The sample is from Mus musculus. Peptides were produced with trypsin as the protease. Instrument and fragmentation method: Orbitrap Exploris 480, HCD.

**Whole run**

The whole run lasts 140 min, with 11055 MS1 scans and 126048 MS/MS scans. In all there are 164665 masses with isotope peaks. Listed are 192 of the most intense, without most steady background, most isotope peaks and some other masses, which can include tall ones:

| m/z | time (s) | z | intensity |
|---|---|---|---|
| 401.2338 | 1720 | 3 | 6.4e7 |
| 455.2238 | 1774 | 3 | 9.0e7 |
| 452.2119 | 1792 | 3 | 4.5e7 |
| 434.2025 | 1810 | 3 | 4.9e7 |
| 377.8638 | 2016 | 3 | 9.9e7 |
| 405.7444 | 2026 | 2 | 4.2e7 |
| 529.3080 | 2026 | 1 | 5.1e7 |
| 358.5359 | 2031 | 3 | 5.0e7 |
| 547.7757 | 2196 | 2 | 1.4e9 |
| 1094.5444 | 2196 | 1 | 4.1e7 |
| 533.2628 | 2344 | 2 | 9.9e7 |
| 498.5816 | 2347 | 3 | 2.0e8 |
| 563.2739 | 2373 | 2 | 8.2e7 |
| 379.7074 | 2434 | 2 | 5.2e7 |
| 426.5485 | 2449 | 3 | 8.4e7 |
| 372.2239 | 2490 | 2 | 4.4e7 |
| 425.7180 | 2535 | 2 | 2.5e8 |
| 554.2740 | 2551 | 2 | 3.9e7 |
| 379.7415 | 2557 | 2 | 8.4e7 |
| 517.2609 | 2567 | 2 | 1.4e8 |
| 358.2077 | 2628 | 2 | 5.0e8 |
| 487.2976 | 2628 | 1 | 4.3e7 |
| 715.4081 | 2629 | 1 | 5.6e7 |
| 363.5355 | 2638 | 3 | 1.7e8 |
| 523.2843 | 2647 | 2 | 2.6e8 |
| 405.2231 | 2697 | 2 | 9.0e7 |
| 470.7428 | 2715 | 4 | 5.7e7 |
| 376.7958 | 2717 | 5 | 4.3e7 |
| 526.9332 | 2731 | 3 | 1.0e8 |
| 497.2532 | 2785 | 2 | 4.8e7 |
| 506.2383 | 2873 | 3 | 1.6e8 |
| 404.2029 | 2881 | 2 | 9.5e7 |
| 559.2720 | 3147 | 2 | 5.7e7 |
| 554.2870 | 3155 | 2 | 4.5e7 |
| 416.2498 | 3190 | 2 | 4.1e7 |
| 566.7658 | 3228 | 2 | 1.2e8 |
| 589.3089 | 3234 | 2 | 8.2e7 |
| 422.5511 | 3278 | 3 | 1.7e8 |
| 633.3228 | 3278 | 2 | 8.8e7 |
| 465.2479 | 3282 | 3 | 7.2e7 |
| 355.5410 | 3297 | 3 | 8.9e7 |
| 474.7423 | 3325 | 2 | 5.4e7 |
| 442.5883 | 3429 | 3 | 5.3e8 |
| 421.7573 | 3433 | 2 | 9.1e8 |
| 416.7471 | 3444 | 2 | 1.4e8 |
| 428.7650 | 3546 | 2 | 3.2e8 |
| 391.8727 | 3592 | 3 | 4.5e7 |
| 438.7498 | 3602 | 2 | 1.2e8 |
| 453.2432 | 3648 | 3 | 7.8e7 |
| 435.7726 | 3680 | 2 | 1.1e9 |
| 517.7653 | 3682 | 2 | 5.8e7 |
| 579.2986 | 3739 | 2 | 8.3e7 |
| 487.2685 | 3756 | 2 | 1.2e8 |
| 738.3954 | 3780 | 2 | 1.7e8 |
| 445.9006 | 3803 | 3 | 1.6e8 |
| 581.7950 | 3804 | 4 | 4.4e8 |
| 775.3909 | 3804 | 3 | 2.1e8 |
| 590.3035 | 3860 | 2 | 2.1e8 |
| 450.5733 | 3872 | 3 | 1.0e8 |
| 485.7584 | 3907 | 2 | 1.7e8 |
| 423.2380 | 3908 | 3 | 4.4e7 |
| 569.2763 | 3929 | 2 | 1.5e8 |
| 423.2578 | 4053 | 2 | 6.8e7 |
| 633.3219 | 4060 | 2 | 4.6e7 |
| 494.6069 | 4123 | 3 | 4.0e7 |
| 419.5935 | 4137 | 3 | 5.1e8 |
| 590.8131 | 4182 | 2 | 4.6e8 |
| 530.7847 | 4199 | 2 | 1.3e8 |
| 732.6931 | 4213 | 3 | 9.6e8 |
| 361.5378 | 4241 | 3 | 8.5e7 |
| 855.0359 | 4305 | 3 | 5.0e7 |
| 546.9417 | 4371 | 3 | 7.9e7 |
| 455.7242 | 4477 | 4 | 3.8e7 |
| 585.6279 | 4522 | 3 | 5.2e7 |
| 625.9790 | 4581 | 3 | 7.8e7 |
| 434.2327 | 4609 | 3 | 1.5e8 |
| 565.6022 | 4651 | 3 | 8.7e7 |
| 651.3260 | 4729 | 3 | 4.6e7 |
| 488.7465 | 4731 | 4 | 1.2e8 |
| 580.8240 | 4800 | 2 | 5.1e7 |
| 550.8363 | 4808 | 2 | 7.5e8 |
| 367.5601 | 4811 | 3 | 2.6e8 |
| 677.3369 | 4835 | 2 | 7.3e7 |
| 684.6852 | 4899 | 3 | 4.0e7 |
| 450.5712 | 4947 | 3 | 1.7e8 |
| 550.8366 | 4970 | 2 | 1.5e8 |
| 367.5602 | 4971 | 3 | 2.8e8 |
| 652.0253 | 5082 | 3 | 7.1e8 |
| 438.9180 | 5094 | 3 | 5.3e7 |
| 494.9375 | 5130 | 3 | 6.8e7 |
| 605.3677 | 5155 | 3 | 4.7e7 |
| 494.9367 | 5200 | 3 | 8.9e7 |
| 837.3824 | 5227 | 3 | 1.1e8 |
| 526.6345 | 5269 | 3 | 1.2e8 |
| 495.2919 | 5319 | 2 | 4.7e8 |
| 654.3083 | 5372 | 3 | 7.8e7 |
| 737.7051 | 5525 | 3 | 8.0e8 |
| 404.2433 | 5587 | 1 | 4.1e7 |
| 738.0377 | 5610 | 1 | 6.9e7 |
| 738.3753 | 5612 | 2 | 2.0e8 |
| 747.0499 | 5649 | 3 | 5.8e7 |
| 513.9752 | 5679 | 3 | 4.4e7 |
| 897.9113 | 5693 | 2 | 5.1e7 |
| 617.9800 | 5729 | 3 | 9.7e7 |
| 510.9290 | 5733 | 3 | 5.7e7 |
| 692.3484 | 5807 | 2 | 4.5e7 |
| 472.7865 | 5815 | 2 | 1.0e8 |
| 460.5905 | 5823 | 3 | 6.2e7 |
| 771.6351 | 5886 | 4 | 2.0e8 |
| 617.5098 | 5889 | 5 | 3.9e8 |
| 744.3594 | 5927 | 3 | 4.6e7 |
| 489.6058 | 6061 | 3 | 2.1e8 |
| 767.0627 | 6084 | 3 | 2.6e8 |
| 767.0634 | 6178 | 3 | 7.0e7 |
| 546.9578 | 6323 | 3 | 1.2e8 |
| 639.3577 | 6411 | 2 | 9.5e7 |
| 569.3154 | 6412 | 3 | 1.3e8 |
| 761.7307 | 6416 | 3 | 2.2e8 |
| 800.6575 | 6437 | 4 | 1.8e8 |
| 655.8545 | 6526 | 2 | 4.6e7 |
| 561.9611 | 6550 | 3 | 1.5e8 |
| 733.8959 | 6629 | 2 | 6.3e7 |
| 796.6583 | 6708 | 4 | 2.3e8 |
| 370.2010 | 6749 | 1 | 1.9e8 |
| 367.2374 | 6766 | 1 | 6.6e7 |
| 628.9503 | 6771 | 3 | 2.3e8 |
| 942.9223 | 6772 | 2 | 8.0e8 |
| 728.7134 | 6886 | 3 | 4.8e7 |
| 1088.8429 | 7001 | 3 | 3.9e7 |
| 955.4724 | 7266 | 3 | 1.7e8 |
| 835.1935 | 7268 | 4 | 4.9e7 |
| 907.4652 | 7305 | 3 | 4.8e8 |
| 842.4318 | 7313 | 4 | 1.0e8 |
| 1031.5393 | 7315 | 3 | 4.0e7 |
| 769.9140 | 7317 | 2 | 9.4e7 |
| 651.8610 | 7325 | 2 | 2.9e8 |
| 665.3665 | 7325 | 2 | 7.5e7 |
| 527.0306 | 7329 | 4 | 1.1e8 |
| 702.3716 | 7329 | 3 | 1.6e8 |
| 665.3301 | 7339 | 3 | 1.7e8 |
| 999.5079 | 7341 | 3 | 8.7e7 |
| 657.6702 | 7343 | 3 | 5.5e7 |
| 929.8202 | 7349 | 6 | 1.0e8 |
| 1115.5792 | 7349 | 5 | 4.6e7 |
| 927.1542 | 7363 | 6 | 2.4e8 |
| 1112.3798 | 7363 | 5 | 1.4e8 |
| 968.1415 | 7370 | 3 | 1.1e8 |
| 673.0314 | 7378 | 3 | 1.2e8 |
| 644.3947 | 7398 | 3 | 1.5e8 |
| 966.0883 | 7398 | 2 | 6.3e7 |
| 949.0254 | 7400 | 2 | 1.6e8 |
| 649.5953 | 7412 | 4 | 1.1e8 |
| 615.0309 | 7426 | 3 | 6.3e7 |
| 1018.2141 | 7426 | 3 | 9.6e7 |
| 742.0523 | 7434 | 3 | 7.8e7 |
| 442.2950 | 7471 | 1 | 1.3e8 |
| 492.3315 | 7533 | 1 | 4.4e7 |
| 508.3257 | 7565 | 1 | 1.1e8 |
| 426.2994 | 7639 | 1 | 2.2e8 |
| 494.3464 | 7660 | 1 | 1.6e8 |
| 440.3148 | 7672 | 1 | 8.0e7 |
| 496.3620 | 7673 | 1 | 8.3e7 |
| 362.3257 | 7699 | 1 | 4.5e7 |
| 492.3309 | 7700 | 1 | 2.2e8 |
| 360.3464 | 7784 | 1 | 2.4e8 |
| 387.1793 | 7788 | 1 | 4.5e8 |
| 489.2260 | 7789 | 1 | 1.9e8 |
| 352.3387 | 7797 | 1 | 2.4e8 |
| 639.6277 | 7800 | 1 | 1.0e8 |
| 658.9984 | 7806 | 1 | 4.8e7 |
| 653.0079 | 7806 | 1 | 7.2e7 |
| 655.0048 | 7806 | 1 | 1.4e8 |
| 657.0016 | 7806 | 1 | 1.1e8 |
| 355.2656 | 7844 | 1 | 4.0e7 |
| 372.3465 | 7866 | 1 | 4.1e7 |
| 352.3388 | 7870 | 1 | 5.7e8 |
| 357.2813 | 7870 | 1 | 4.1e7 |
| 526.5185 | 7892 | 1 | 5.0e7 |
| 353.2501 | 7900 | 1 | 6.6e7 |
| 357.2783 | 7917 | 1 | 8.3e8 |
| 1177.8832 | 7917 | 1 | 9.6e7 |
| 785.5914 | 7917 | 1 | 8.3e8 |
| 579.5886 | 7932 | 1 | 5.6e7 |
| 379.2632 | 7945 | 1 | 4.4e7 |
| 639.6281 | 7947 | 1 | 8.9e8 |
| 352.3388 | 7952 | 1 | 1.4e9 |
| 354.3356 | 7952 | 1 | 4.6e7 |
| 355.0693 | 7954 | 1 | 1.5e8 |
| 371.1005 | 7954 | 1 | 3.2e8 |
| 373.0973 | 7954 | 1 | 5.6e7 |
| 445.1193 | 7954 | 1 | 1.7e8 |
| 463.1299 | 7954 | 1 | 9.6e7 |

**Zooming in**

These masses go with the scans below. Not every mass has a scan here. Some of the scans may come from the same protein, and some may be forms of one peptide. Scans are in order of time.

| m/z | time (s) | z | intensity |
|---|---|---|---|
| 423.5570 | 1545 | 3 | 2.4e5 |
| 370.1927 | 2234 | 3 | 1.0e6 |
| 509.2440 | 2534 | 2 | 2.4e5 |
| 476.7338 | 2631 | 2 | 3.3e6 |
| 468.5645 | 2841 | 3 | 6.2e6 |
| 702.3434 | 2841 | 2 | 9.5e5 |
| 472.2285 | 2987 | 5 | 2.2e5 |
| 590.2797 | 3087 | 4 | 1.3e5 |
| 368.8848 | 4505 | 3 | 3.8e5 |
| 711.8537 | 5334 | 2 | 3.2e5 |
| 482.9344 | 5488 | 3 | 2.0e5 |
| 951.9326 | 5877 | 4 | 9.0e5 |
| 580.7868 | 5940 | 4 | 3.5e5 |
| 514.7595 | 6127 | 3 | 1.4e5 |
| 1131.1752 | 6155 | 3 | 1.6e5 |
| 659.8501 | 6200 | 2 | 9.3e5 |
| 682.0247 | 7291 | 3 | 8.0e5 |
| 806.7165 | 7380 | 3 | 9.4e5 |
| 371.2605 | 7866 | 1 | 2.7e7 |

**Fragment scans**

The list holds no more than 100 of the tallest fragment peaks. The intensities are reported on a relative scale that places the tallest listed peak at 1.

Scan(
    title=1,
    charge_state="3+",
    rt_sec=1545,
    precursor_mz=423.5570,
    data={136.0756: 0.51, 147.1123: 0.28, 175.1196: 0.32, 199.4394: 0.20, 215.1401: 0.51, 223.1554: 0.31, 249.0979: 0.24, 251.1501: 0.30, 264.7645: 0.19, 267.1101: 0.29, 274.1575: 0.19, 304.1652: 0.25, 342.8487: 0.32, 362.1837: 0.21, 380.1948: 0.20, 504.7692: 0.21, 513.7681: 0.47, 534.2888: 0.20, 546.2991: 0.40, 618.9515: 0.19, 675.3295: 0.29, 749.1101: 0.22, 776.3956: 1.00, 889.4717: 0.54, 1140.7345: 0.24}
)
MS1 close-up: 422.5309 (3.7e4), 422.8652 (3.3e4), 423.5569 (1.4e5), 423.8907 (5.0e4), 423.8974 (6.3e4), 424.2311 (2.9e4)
Ion assignments: 175.1196 is y1 +R, 304.1652 is y2 +E, 546.2991 is y4 +NK, 675.3295 is y5 +E, 776.3956 is y6 +T, 889.4717 is y7 +L, 513.7681 is y8²⁺ +H, 342.8487 is y8³⁺, 380.1948 is b3 +LEH, 362.1837 is b6²⁺ +LTE, 504.7692 is y8-H2O²⁺, 215.1401 is a2, 223.1554 is internal HL-CO, 249.0979 is internal EH-H2O, 251.1501 is internal HL, 267.1101 is internal EH
Interpretation: LEHLTENKER 0.99

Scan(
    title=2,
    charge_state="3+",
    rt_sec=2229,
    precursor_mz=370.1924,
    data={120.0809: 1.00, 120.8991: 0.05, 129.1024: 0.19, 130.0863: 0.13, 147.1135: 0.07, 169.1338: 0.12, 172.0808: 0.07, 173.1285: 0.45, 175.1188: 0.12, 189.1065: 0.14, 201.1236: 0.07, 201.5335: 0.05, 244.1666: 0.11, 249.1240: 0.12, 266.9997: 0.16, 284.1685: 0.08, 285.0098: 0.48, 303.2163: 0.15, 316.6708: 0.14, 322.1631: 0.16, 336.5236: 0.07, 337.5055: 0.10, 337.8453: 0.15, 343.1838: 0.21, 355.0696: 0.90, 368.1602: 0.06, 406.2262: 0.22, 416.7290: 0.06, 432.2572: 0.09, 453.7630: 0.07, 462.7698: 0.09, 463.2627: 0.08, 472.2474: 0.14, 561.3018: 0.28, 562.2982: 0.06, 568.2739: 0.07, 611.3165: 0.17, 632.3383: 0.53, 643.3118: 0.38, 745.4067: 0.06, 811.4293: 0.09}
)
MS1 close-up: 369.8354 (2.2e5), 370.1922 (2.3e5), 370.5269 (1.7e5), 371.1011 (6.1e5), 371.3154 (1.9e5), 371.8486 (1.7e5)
Ion assignments: 175.1188 is y1 +R, 303.2163 is y2 +K, 432.2572 is y3 +E, 561.3018 is y4 +E, 632.3383 is y5 +A, 316.6708 is y5²⁺, 745.4067 is y6 +L, 416.7290 is y7²⁺ +S, 472.2474 is y8-H2O²⁺, 249.1240 is a2, 120.0809 is immonium F
Interpretation: FESLAEEKR 0.99

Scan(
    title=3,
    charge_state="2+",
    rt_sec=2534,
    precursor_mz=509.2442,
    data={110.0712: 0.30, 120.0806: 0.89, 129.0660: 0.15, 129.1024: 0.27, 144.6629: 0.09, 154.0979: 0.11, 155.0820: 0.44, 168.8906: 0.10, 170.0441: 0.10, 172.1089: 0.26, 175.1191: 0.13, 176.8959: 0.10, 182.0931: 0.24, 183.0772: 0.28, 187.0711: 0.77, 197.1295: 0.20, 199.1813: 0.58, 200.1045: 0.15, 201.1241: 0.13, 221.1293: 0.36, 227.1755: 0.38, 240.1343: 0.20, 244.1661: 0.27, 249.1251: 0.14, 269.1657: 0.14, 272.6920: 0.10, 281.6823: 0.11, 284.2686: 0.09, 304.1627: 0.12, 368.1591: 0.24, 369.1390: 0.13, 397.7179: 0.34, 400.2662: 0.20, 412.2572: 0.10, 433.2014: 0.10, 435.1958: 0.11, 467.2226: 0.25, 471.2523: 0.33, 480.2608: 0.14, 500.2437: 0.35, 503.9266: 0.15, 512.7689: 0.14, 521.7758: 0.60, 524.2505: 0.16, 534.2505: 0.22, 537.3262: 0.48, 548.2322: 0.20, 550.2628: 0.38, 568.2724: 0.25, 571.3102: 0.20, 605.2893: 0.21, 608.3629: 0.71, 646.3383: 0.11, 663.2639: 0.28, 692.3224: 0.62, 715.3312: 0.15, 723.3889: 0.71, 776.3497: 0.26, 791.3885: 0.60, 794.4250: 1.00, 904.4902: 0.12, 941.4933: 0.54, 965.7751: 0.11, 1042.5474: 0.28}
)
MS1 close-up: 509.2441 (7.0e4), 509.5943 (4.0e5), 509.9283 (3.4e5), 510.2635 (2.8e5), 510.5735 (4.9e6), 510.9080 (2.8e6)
Ion assignments: 175.1191 is y1 +R, 304.1627 is y2 +E, 433.2014 is y3 +E, 548.2322 is y4 +D, 663.2639 is y5 +D, 776.3497 is y6 +L, 568.2724 is b5-NH3, 500.2437 is precursor-H2O²⁺
Interpretation: QLLDDEER 0.90

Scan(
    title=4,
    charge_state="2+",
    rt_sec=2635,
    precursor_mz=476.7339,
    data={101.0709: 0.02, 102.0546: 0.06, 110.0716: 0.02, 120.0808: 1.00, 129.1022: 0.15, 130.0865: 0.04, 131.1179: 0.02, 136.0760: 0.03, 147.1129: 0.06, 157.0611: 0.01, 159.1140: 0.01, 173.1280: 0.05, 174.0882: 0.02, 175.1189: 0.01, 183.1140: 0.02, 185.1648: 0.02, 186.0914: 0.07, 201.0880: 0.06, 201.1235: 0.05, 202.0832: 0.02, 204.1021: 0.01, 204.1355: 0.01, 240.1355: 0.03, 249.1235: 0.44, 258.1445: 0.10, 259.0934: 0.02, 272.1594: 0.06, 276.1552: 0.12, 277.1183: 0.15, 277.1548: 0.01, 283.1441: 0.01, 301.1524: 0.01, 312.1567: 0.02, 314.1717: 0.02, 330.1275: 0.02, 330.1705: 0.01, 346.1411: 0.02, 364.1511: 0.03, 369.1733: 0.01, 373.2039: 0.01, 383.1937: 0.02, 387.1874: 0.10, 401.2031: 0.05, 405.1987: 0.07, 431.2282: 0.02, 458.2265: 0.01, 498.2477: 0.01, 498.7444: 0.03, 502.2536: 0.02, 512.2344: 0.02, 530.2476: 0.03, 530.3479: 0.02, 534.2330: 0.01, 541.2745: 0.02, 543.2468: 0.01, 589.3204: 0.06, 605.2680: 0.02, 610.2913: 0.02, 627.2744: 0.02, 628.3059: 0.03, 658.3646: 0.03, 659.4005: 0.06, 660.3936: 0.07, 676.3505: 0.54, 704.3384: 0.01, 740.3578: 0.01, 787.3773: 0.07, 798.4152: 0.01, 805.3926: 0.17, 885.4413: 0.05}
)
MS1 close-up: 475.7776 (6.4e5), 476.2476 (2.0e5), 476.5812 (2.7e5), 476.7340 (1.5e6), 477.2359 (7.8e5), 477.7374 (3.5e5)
Relative to scan 2, this peptide measures about 156.10 Da lighter. Moved by the same mass: scan 2's y2 to 147.1129 (y1 here), y3 to 276.1552 (y2 here), y4 to 405.1987 (y3 here).
Ion assignments: 147.1129 is y1 +K, 276.1552 is y2 +E, 405.1987 is y3 +E, 589.3204 is y5 +LA, 676.3505 is y6 +S, 805.3926 is y7 +E, 277.1183 is b2 +FE, 364.1511 is b3 +S, 129.1022 is y1-H2O, 130.0865 is y1-NH3, 258.1445 is y2-H2O, 387.1874 is y3-H2O, 458.2265 is y4-H2O, 787.3773 is y7-H2O, 346.1411 is b3-H2O, 249.1235 is a2, 173.1280 is internal SL-CO, 183.1140 is internal SL-H2O, 201.0880 is internal AE, 201.1235 is internal SL, 259.0934 is internal EE, 272.1594 is internal SLA, 314.1717 is internal LAE, 330.1275 is internal AEE, 401.2031 is internal ESLA, 102.0546 is immonium E, 120.0808 is immonium F
Interpretation: FESLAEEK 0.99

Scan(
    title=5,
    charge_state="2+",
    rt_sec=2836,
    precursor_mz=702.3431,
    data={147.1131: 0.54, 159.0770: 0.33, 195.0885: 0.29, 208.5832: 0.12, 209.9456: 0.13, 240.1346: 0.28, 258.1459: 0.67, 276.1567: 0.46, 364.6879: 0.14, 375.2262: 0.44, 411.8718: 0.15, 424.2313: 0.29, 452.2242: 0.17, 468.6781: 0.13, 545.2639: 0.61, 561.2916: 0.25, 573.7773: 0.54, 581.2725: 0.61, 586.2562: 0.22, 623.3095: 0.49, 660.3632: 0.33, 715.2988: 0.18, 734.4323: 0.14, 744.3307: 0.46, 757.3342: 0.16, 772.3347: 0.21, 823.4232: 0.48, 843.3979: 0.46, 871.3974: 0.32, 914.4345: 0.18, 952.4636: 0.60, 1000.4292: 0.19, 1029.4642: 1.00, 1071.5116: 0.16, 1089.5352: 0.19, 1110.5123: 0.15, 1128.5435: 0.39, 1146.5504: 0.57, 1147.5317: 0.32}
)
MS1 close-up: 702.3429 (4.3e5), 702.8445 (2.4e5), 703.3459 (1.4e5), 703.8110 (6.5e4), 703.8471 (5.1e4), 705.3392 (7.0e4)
Ion assignments: 147.1131 is y1 +K, 276.1567 is y2 +E, 375.2262 is y3 +V, 561.2916 is y5 +AD, 660.3632 is y6 +V, 823.4232 is y7 +Y, 952.4636 is y8 +E, 1089.5352 is y9 +H, 545.2639 is y9²⁺, 1146.5504 is y10 +G, 573.7773 is y10²⁺, 623.3095 is y11²⁺ +V, 159.0770 is b2 +SA, 258.1459 is b3 +V, 452.2242 is b5 +GH, 581.2725 is b6 +E, 744.3307 is b7 +Y, 843.3979 is b8 +V, 914.4345 is b9 +A, 1029.4642 is b10 +D, 1128.5435 is b11 +V, 1071.5116 is y9-H2O, 240.1346 is b3-H2O, 1110.5123 is b11-H2O, 424.2313 is a5, 195.0885 is internal GH
Interpretation: SAVGHEYVADVEK 0.99

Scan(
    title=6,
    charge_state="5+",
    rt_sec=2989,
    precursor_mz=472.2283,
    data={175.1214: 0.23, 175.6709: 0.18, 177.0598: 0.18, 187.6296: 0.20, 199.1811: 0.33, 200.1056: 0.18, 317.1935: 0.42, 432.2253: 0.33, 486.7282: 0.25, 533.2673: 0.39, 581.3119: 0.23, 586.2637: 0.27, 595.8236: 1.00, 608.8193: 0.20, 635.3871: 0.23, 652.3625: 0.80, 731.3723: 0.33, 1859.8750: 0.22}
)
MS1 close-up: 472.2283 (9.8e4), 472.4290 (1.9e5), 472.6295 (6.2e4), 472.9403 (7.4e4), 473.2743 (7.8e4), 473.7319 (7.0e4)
Ion assignments: 175.1214 is y1 +R, 317.1935 is y3 +AA, 432.2253 is y4 +D, 533.2673 is y5 +T, 486.7282 is y9²⁺
Interpretation: SAVGHEYVADVEKHSSQTDAAR 0.60

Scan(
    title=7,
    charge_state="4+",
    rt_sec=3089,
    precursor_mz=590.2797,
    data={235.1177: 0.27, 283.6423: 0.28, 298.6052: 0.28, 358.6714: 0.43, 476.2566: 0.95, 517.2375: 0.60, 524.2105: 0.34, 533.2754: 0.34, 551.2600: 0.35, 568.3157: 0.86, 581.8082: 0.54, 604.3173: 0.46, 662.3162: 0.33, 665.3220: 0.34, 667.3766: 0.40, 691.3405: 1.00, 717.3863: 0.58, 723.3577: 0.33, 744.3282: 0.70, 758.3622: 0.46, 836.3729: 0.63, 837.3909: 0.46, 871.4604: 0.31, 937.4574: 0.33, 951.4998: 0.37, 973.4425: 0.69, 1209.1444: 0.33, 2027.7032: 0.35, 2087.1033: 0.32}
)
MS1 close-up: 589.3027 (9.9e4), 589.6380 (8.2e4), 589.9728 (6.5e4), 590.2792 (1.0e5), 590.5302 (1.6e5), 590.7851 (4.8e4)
Ion assignments: 533.2754 is y5, 662.3162 is y6 +Q[Deamidated], 836.3729 is y8 +SS, 973.4425 is y9 +H, 551.2600 is y10²⁺ +K, 665.3220 is y12²⁺ +VE, 758.3622 is y14²⁺ +AD, 744.3282 is b7
Interpretation: SAVGHEYVADVEKHSSQ[Deamidated]TDAAR 0.90

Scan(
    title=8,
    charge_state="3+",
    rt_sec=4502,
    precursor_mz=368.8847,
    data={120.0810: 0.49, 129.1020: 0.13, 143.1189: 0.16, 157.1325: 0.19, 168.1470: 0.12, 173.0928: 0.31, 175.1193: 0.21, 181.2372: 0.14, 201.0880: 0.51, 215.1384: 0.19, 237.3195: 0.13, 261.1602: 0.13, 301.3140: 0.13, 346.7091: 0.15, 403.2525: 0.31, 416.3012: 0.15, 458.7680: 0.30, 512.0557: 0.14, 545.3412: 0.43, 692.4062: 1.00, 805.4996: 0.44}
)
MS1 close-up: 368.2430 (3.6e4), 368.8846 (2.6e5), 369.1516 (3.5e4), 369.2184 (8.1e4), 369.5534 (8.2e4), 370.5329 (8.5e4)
Ion assignments: 175.1193 is y1 +R, 416.3012 is y3 +KL, 545.3412 is y4 +E, 692.4062 is y5 +F, 346.7091 is y5²⁺, 805.4996 is y6 +L, 403.2525 is y6²⁺, 458.7680 is y7-H2O²⁺, 143.1189 is a2, 173.0928 is internal AE-CO, 201.0880 is internal AE, 261.1602 is internal LF, 120.0810 is immonium F
Interpretation: VAELFEKLR 0.99

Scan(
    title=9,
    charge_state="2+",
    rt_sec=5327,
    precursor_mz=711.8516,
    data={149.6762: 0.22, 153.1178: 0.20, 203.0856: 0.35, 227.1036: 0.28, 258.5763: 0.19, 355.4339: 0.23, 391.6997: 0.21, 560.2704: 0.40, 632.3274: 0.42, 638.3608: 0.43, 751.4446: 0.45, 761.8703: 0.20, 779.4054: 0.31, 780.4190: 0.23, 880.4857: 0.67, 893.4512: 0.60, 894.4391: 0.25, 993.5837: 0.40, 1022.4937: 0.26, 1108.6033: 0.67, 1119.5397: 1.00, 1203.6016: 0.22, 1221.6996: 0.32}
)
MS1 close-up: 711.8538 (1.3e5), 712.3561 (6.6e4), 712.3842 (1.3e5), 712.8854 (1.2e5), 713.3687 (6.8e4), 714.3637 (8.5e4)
Ion assignments: 632.3274 is y5, 779.4054 is y6 +F, 893.4512 is y7 +N, 1022.4937 is y8 +E, 1119.5397 is y9 +P, 560.2704 is y9²⁺
Interpretation: GVFPENFTERVQ 0.90
Likely co-fragmented peptide: MALDIEIATYRK (2+), giving 203.0856 is b2, 638.3608 is y5, 751.4446 is y6, 880.4857 is y7, 1108.6033 is y9

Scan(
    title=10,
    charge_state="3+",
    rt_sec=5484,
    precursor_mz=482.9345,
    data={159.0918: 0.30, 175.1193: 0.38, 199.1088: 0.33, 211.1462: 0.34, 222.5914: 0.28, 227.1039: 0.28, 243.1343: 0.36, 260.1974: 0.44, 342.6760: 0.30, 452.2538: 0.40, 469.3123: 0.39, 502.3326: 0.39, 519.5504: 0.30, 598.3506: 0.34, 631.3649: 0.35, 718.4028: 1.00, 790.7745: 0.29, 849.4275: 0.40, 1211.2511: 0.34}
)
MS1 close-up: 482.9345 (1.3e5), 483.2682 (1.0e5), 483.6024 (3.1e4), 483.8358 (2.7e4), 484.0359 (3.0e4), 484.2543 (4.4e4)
Ion assignments: 260.1974 is y2 +IK, 502.3326 is y4 +LE, 631.3649 is y5 +E, 718.4028 is y6 +S, 849.4275 is y7 +M, 469.3123 is b4, 598.3506 is b5 +E, 243.1343 is internal IE
Interpretation: KNLIEMSELEIK 0.99

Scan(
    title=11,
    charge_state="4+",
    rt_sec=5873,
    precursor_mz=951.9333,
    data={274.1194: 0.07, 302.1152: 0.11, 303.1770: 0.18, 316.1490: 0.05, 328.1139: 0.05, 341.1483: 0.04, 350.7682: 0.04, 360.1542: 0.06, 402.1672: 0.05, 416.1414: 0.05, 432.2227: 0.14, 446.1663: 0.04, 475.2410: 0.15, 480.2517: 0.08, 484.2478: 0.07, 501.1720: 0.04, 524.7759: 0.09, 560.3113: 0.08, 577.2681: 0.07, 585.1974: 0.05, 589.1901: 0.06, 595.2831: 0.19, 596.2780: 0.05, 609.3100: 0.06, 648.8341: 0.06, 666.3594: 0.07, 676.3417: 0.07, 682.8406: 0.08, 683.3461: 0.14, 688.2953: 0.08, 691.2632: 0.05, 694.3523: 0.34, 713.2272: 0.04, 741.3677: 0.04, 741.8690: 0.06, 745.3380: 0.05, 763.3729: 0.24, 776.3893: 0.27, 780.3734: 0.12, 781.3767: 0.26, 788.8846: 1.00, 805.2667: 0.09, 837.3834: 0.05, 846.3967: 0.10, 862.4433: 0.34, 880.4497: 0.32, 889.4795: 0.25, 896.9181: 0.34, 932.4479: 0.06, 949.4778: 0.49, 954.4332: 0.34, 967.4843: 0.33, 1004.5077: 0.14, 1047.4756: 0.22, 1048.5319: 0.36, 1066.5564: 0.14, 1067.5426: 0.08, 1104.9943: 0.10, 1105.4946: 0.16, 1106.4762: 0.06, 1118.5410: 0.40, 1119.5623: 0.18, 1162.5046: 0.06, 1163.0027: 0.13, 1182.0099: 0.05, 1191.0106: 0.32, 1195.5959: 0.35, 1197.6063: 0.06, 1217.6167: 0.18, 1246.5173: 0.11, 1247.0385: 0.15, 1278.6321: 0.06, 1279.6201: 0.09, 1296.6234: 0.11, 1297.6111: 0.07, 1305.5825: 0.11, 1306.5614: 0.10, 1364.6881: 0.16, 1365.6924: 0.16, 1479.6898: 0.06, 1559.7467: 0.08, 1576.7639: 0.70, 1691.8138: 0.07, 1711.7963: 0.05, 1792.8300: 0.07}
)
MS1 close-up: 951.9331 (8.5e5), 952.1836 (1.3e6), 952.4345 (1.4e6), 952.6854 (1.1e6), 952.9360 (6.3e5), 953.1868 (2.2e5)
Ion assignments: 303.1770 is y2 +QR, 432.2227 is y3 +E, 560.3113 is y4 +K, 776.3893 is y6 +SE, 889.4795 is y7 +I, 1004.5077 is y8 +D, 1118.5410 is y9 +N, 1217.6167 is y10 +V, 609.3100 is y10²⁺, 1364.6881 is y11 +F, 682.8406 is y11²⁺, 1479.6898 is y12 +D, 1576.7639 is y13 +P, 788.8846 is y13²⁺, 1691.8138 is y14 +D, 846.3967 is y14²⁺, 1792.8300 is y15 +T, 896.9181 is y15²⁺, 954.4332 is y16²⁺ +D, 1047.4756 is y17²⁺ +W, 1104.9943 is y18²⁺ +D, 1162.5046 is y19²⁺ +D, 1191.0106 is y20²⁺ +G, 1305.5825 is y22²⁺ +TQ, 480.2517 is b5, 595.2831 is b6 +D, 694.3523 is b7 +V, 781.3767 is b8 +S, 880.4497 is b9 +V, 967.4843 is b10 +S, 484.2478 is b10²⁺, 1066.5564 is b11 +V, 1195.5959 is b12 +E, 1296.6234 is b13 +T, 648.8341 is b13²⁺, 741.3677 is b15²⁺ +QG, 1711.7963 is b17 +DD, 1559.7467 is y13-NH3, 780.3734 is y13-NH3²⁺, 837.3834 is y14-H2O²⁺, 1182.0099 is y20-H2O²⁺, 1246.5173 is y21-NH3²⁺, 577.2681 is b6-H2O, 676.3417 is b7-H2O, 763.3729 is b8-H2O, 862.4433 is b9-H2O, 949.4778 is b10-H2O, 475.2410 is b10-H2O²⁺, 1048.5319 is b11-H2O, 524.7759 is b11-H2O²⁺, 1278.6321 is b13-H2O, 1106.4762 is b21-NH3²⁺, 666.3594 is a7, 274.1194 is internal DW-CO, 302.1152 is internal DW, 316.1490 is internal SVE, 328.1139 is internal DPD, 360.1542 is internal PDF, 416.1414 is internal QGDD, 688.2953 is internal PDFVND, 741.8690 is b15²⁺ M+1, 1105.4946 is y18²⁺ M+1, 1163.0027 is y19²⁺ M+1, 1365.6924 is y11 M+1
Interpretation: SVVGHDVSVSVETQGDDWDTDPDFVNDISEKEQR 0.99

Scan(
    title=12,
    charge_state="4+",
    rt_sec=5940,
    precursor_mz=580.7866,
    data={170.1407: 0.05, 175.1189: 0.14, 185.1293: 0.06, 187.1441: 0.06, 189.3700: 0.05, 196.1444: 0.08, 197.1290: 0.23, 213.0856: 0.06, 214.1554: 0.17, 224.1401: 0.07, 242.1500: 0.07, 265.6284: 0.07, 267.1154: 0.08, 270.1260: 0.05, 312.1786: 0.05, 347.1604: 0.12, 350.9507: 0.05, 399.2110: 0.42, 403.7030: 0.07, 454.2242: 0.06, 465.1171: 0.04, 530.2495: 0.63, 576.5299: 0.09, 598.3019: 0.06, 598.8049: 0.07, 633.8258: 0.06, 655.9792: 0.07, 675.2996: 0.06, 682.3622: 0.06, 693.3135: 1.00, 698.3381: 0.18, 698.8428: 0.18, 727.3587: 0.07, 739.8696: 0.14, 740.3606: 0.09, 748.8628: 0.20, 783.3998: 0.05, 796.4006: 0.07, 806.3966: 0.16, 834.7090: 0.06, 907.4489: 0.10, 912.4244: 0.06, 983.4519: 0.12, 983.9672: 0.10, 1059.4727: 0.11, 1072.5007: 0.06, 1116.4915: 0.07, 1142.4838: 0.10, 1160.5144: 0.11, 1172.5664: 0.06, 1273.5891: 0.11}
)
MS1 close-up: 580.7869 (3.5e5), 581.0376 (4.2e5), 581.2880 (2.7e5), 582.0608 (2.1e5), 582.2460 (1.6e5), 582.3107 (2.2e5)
Ion assignments: 175.1189 is y1 +R, 312.1786 is y2 +H, 399.2110 is y3 +S, 530.2495 is y4 +M, 265.6284 is y4²⁺, 693.3135 is y5 +Y, 347.1604 is y5²⁺, 806.3966 is y6 +L, 403.7030 is y6²⁺, 907.4489 is y7 +T, 454.2242 is y7²⁺, 983.4519 is y16²⁺, 242.1500 is b2 +QL, 675.2996 is y5-H2O, 224.1401 is b2-H2O, 598.3019 is b10-H2O²⁺, 633.8258 is b11-H2O²⁺, 698.3381 is b12-H2O²⁺, 748.8628 is b13-H2O²⁺, 214.1554 is a2, 576.5299 is precursor-NH3⁴⁺, 598.8049 is b10-H2O²⁺ M+1, 698.8428 is b12-H2O²⁺ M+1
Interpretation: QLLDDEERITAETLYMSHR 0.99

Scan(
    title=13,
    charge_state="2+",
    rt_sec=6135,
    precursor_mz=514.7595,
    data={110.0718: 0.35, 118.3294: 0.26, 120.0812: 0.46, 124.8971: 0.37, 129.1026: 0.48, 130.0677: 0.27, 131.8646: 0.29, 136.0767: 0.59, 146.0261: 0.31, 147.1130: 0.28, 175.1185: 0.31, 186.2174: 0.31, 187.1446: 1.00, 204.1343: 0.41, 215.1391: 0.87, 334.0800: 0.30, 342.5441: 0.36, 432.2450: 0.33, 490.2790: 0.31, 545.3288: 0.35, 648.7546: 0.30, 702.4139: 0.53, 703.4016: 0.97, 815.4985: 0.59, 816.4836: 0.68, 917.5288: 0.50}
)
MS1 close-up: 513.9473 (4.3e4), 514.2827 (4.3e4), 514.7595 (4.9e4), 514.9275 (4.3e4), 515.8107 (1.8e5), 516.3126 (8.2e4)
Ion assignments: none
Interpretation: no confident match

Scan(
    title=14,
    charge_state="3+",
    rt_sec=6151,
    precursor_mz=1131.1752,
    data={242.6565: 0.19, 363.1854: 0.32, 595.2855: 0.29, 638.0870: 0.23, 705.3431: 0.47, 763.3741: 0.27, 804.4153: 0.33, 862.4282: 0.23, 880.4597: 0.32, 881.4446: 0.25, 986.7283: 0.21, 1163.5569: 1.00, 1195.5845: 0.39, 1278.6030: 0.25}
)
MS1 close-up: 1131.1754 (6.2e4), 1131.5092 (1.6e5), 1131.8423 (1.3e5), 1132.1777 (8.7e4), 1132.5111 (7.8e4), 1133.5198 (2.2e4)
Relative to scan 11, the neutral mass is about 413.20 Da lighter. The peaks in common include that scan's b6, b9 and b12. Shifted by that mass: that scan's y6 to 363.1854 (y3 here), y9 to 705.3431 (y6 here), y10 to 804.4153 (y7 here), y13 to 1163.5569 (y10 here), y14 to 1278.6030 (y11 here).
Ion assignments: 363.1854 is y3 +SEK, 705.3431 is y6 +NDI, 804.4153 is y7 +V, 1163.5569 is y10 +PDF, 1278.6030 is y11 +D, 595.2855 is b6, 880.4597 is b9 +VSV, 1195.5845 is b12 +SVE, 763.3741 is b8-H2O, 862.4282 is b9-H2O
Interpretation: SVVGHDVSVSVETQGDDWDTDPDFVNDISEK 0.90

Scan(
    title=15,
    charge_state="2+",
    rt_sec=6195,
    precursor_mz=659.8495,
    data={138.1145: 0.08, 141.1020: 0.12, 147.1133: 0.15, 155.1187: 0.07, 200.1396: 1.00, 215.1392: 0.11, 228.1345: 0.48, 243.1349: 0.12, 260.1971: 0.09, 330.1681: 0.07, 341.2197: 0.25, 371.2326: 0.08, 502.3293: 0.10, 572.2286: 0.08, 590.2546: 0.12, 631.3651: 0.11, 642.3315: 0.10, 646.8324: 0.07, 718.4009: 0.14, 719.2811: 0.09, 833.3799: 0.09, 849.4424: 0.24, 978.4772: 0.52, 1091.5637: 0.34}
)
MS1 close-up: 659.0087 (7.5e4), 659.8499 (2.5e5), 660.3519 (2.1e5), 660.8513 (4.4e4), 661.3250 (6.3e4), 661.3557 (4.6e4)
Compared with scan 10, this peptide measures about 128.10 Da lighter. The peaks in common include that scan's y2, y4, y5, y6 and y7. Shifted by that mass: that scan's b4 to 341.2197 (b3 here).
Ion assignments: 147.1133 is y1 +K, 260.1971 is y2 +I, 502.3293 is y4 +LE, 631.3651 is y5 +E, 718.4009 is y6 +S, 849.4424 is y7 +M, 978.4772 is y8 +E, 1091.5637 is y9 +I, 228.1345 is b2 +NL, 341.2197 is b3 +I, 371.2326 is y3-H2O, 200.1396 is a2, 215.1392 is internal IE-CO, 243.1349 is internal IE, 330.1681 is internal SEL
Interpretation: NLIEMSELEIK 0.99

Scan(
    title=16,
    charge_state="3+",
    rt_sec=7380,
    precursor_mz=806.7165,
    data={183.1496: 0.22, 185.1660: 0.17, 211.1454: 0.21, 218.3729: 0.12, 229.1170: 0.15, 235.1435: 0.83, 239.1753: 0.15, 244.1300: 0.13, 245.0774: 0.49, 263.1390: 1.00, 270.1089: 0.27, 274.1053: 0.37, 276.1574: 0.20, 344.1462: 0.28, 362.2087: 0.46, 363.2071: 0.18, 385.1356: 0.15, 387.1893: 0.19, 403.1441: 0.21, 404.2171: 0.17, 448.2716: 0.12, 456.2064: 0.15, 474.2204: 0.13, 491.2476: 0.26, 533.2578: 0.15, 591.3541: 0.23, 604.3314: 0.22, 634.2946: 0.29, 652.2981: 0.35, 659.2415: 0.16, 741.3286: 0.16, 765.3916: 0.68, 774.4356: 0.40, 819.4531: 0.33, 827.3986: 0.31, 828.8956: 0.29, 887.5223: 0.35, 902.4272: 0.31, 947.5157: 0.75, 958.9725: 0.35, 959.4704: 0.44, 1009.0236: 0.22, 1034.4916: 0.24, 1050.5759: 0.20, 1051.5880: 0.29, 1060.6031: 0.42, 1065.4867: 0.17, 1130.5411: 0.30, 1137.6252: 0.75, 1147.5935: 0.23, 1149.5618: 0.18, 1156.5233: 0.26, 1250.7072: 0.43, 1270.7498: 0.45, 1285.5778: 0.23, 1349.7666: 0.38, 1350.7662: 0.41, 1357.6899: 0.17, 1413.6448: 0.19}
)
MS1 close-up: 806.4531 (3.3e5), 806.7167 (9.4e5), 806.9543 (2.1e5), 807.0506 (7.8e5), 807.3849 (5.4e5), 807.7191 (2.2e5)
Ion assignments: 276.1574 is y2 +EK, 404.2171 is y3 +Q, 533.2578 is y4 +E, 827.3986 is y6 +FF, 1156.5233 is y9 +VDD, 1285.5778 is y10 +E, 1413.6448 is y11 +K, 828.8956 is y14²⁺ +SGV, 902.4272 is y15²⁺ +F, 958.9725 is y16²⁺ +L, 1130.5411 is y19²⁺ +DEV, 274.1053 is b3 +SAD, 403.1441 is b4 +E, 387.1893 is y3-NH3, 385.1356 is b4-H2O, 244.1300 is internal SGV, 344.1462 is internal DEV, 959.4704 is y16²⁺ M+1
Interpretation: SADEVLFSGVKEVDDFFEQEK 0.99

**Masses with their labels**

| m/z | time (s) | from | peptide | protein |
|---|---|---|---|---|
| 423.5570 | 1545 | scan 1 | LEHLTENKER | Rock1 |
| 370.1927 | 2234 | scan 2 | FESLAEEKR | Hcls1 |
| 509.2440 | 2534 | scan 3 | QLLDDEER | Esyt1 |
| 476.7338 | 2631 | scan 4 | FESLAEEK | Hcls1 |
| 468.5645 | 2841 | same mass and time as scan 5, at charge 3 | SAVGHEYVADVEK | Hcls1 |
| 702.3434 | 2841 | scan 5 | SAVGHEYVADVEK | Hcls1 |
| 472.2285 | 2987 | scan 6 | SAVGHEYVADVEKHSSQTDAAR (uncertain) | Hcls1, if the peptide is right |
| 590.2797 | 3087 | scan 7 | SAVGHEYVADVEKHSSQ[Deamidated]TDAAR | Hcls1 |
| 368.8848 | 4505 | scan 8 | VAELFEKLR | Snx5 |
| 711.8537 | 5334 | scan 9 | GVFPENFTERVQ | Bin1 |
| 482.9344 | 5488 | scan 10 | KNLIEMSELEIK | Snx5 |
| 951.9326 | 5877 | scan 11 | SVVGHDVSVSVETQGDDWDTDPDFVNDISEKEQR | Hcls1 |
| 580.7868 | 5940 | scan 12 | QLLDDEERITAETLYMSHR | Esyt1 |
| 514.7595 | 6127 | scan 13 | unlabelled | - |
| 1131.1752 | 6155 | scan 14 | SVVGHDVSVSVETQGDDWDTDPDFVNDISEK | Hcls1 |
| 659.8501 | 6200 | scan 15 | NLIEMSELEIK | Snx5 |
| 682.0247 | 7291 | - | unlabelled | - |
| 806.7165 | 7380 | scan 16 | SADEVLFSGVKEVDDFFEQEK | Snx5 |
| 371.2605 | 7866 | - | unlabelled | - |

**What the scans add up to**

- Scans 2, 4, 5, 7, 11 and 14: 6 peptides of Hematopoietic lineage cell-specific protein (Hcls1, P49710). These scans cover residues 4-37, 97-118 and 242-250 of its 486 residues. Scan 6 may belong here too.
- Scans 3 and 12: 2 peptides of Extended synaptotagmin-1 (Esyt1, Q3U7R1). These scans cover residues 97-115 of its 1092 residues.
- Scans 8, 10, 15 and 16: 4 peptides of Sorting nexin-5 (Snx5, Q9D8U8). These scans cover residues 193-213, 269-277 and 374-385 of its 404 residues.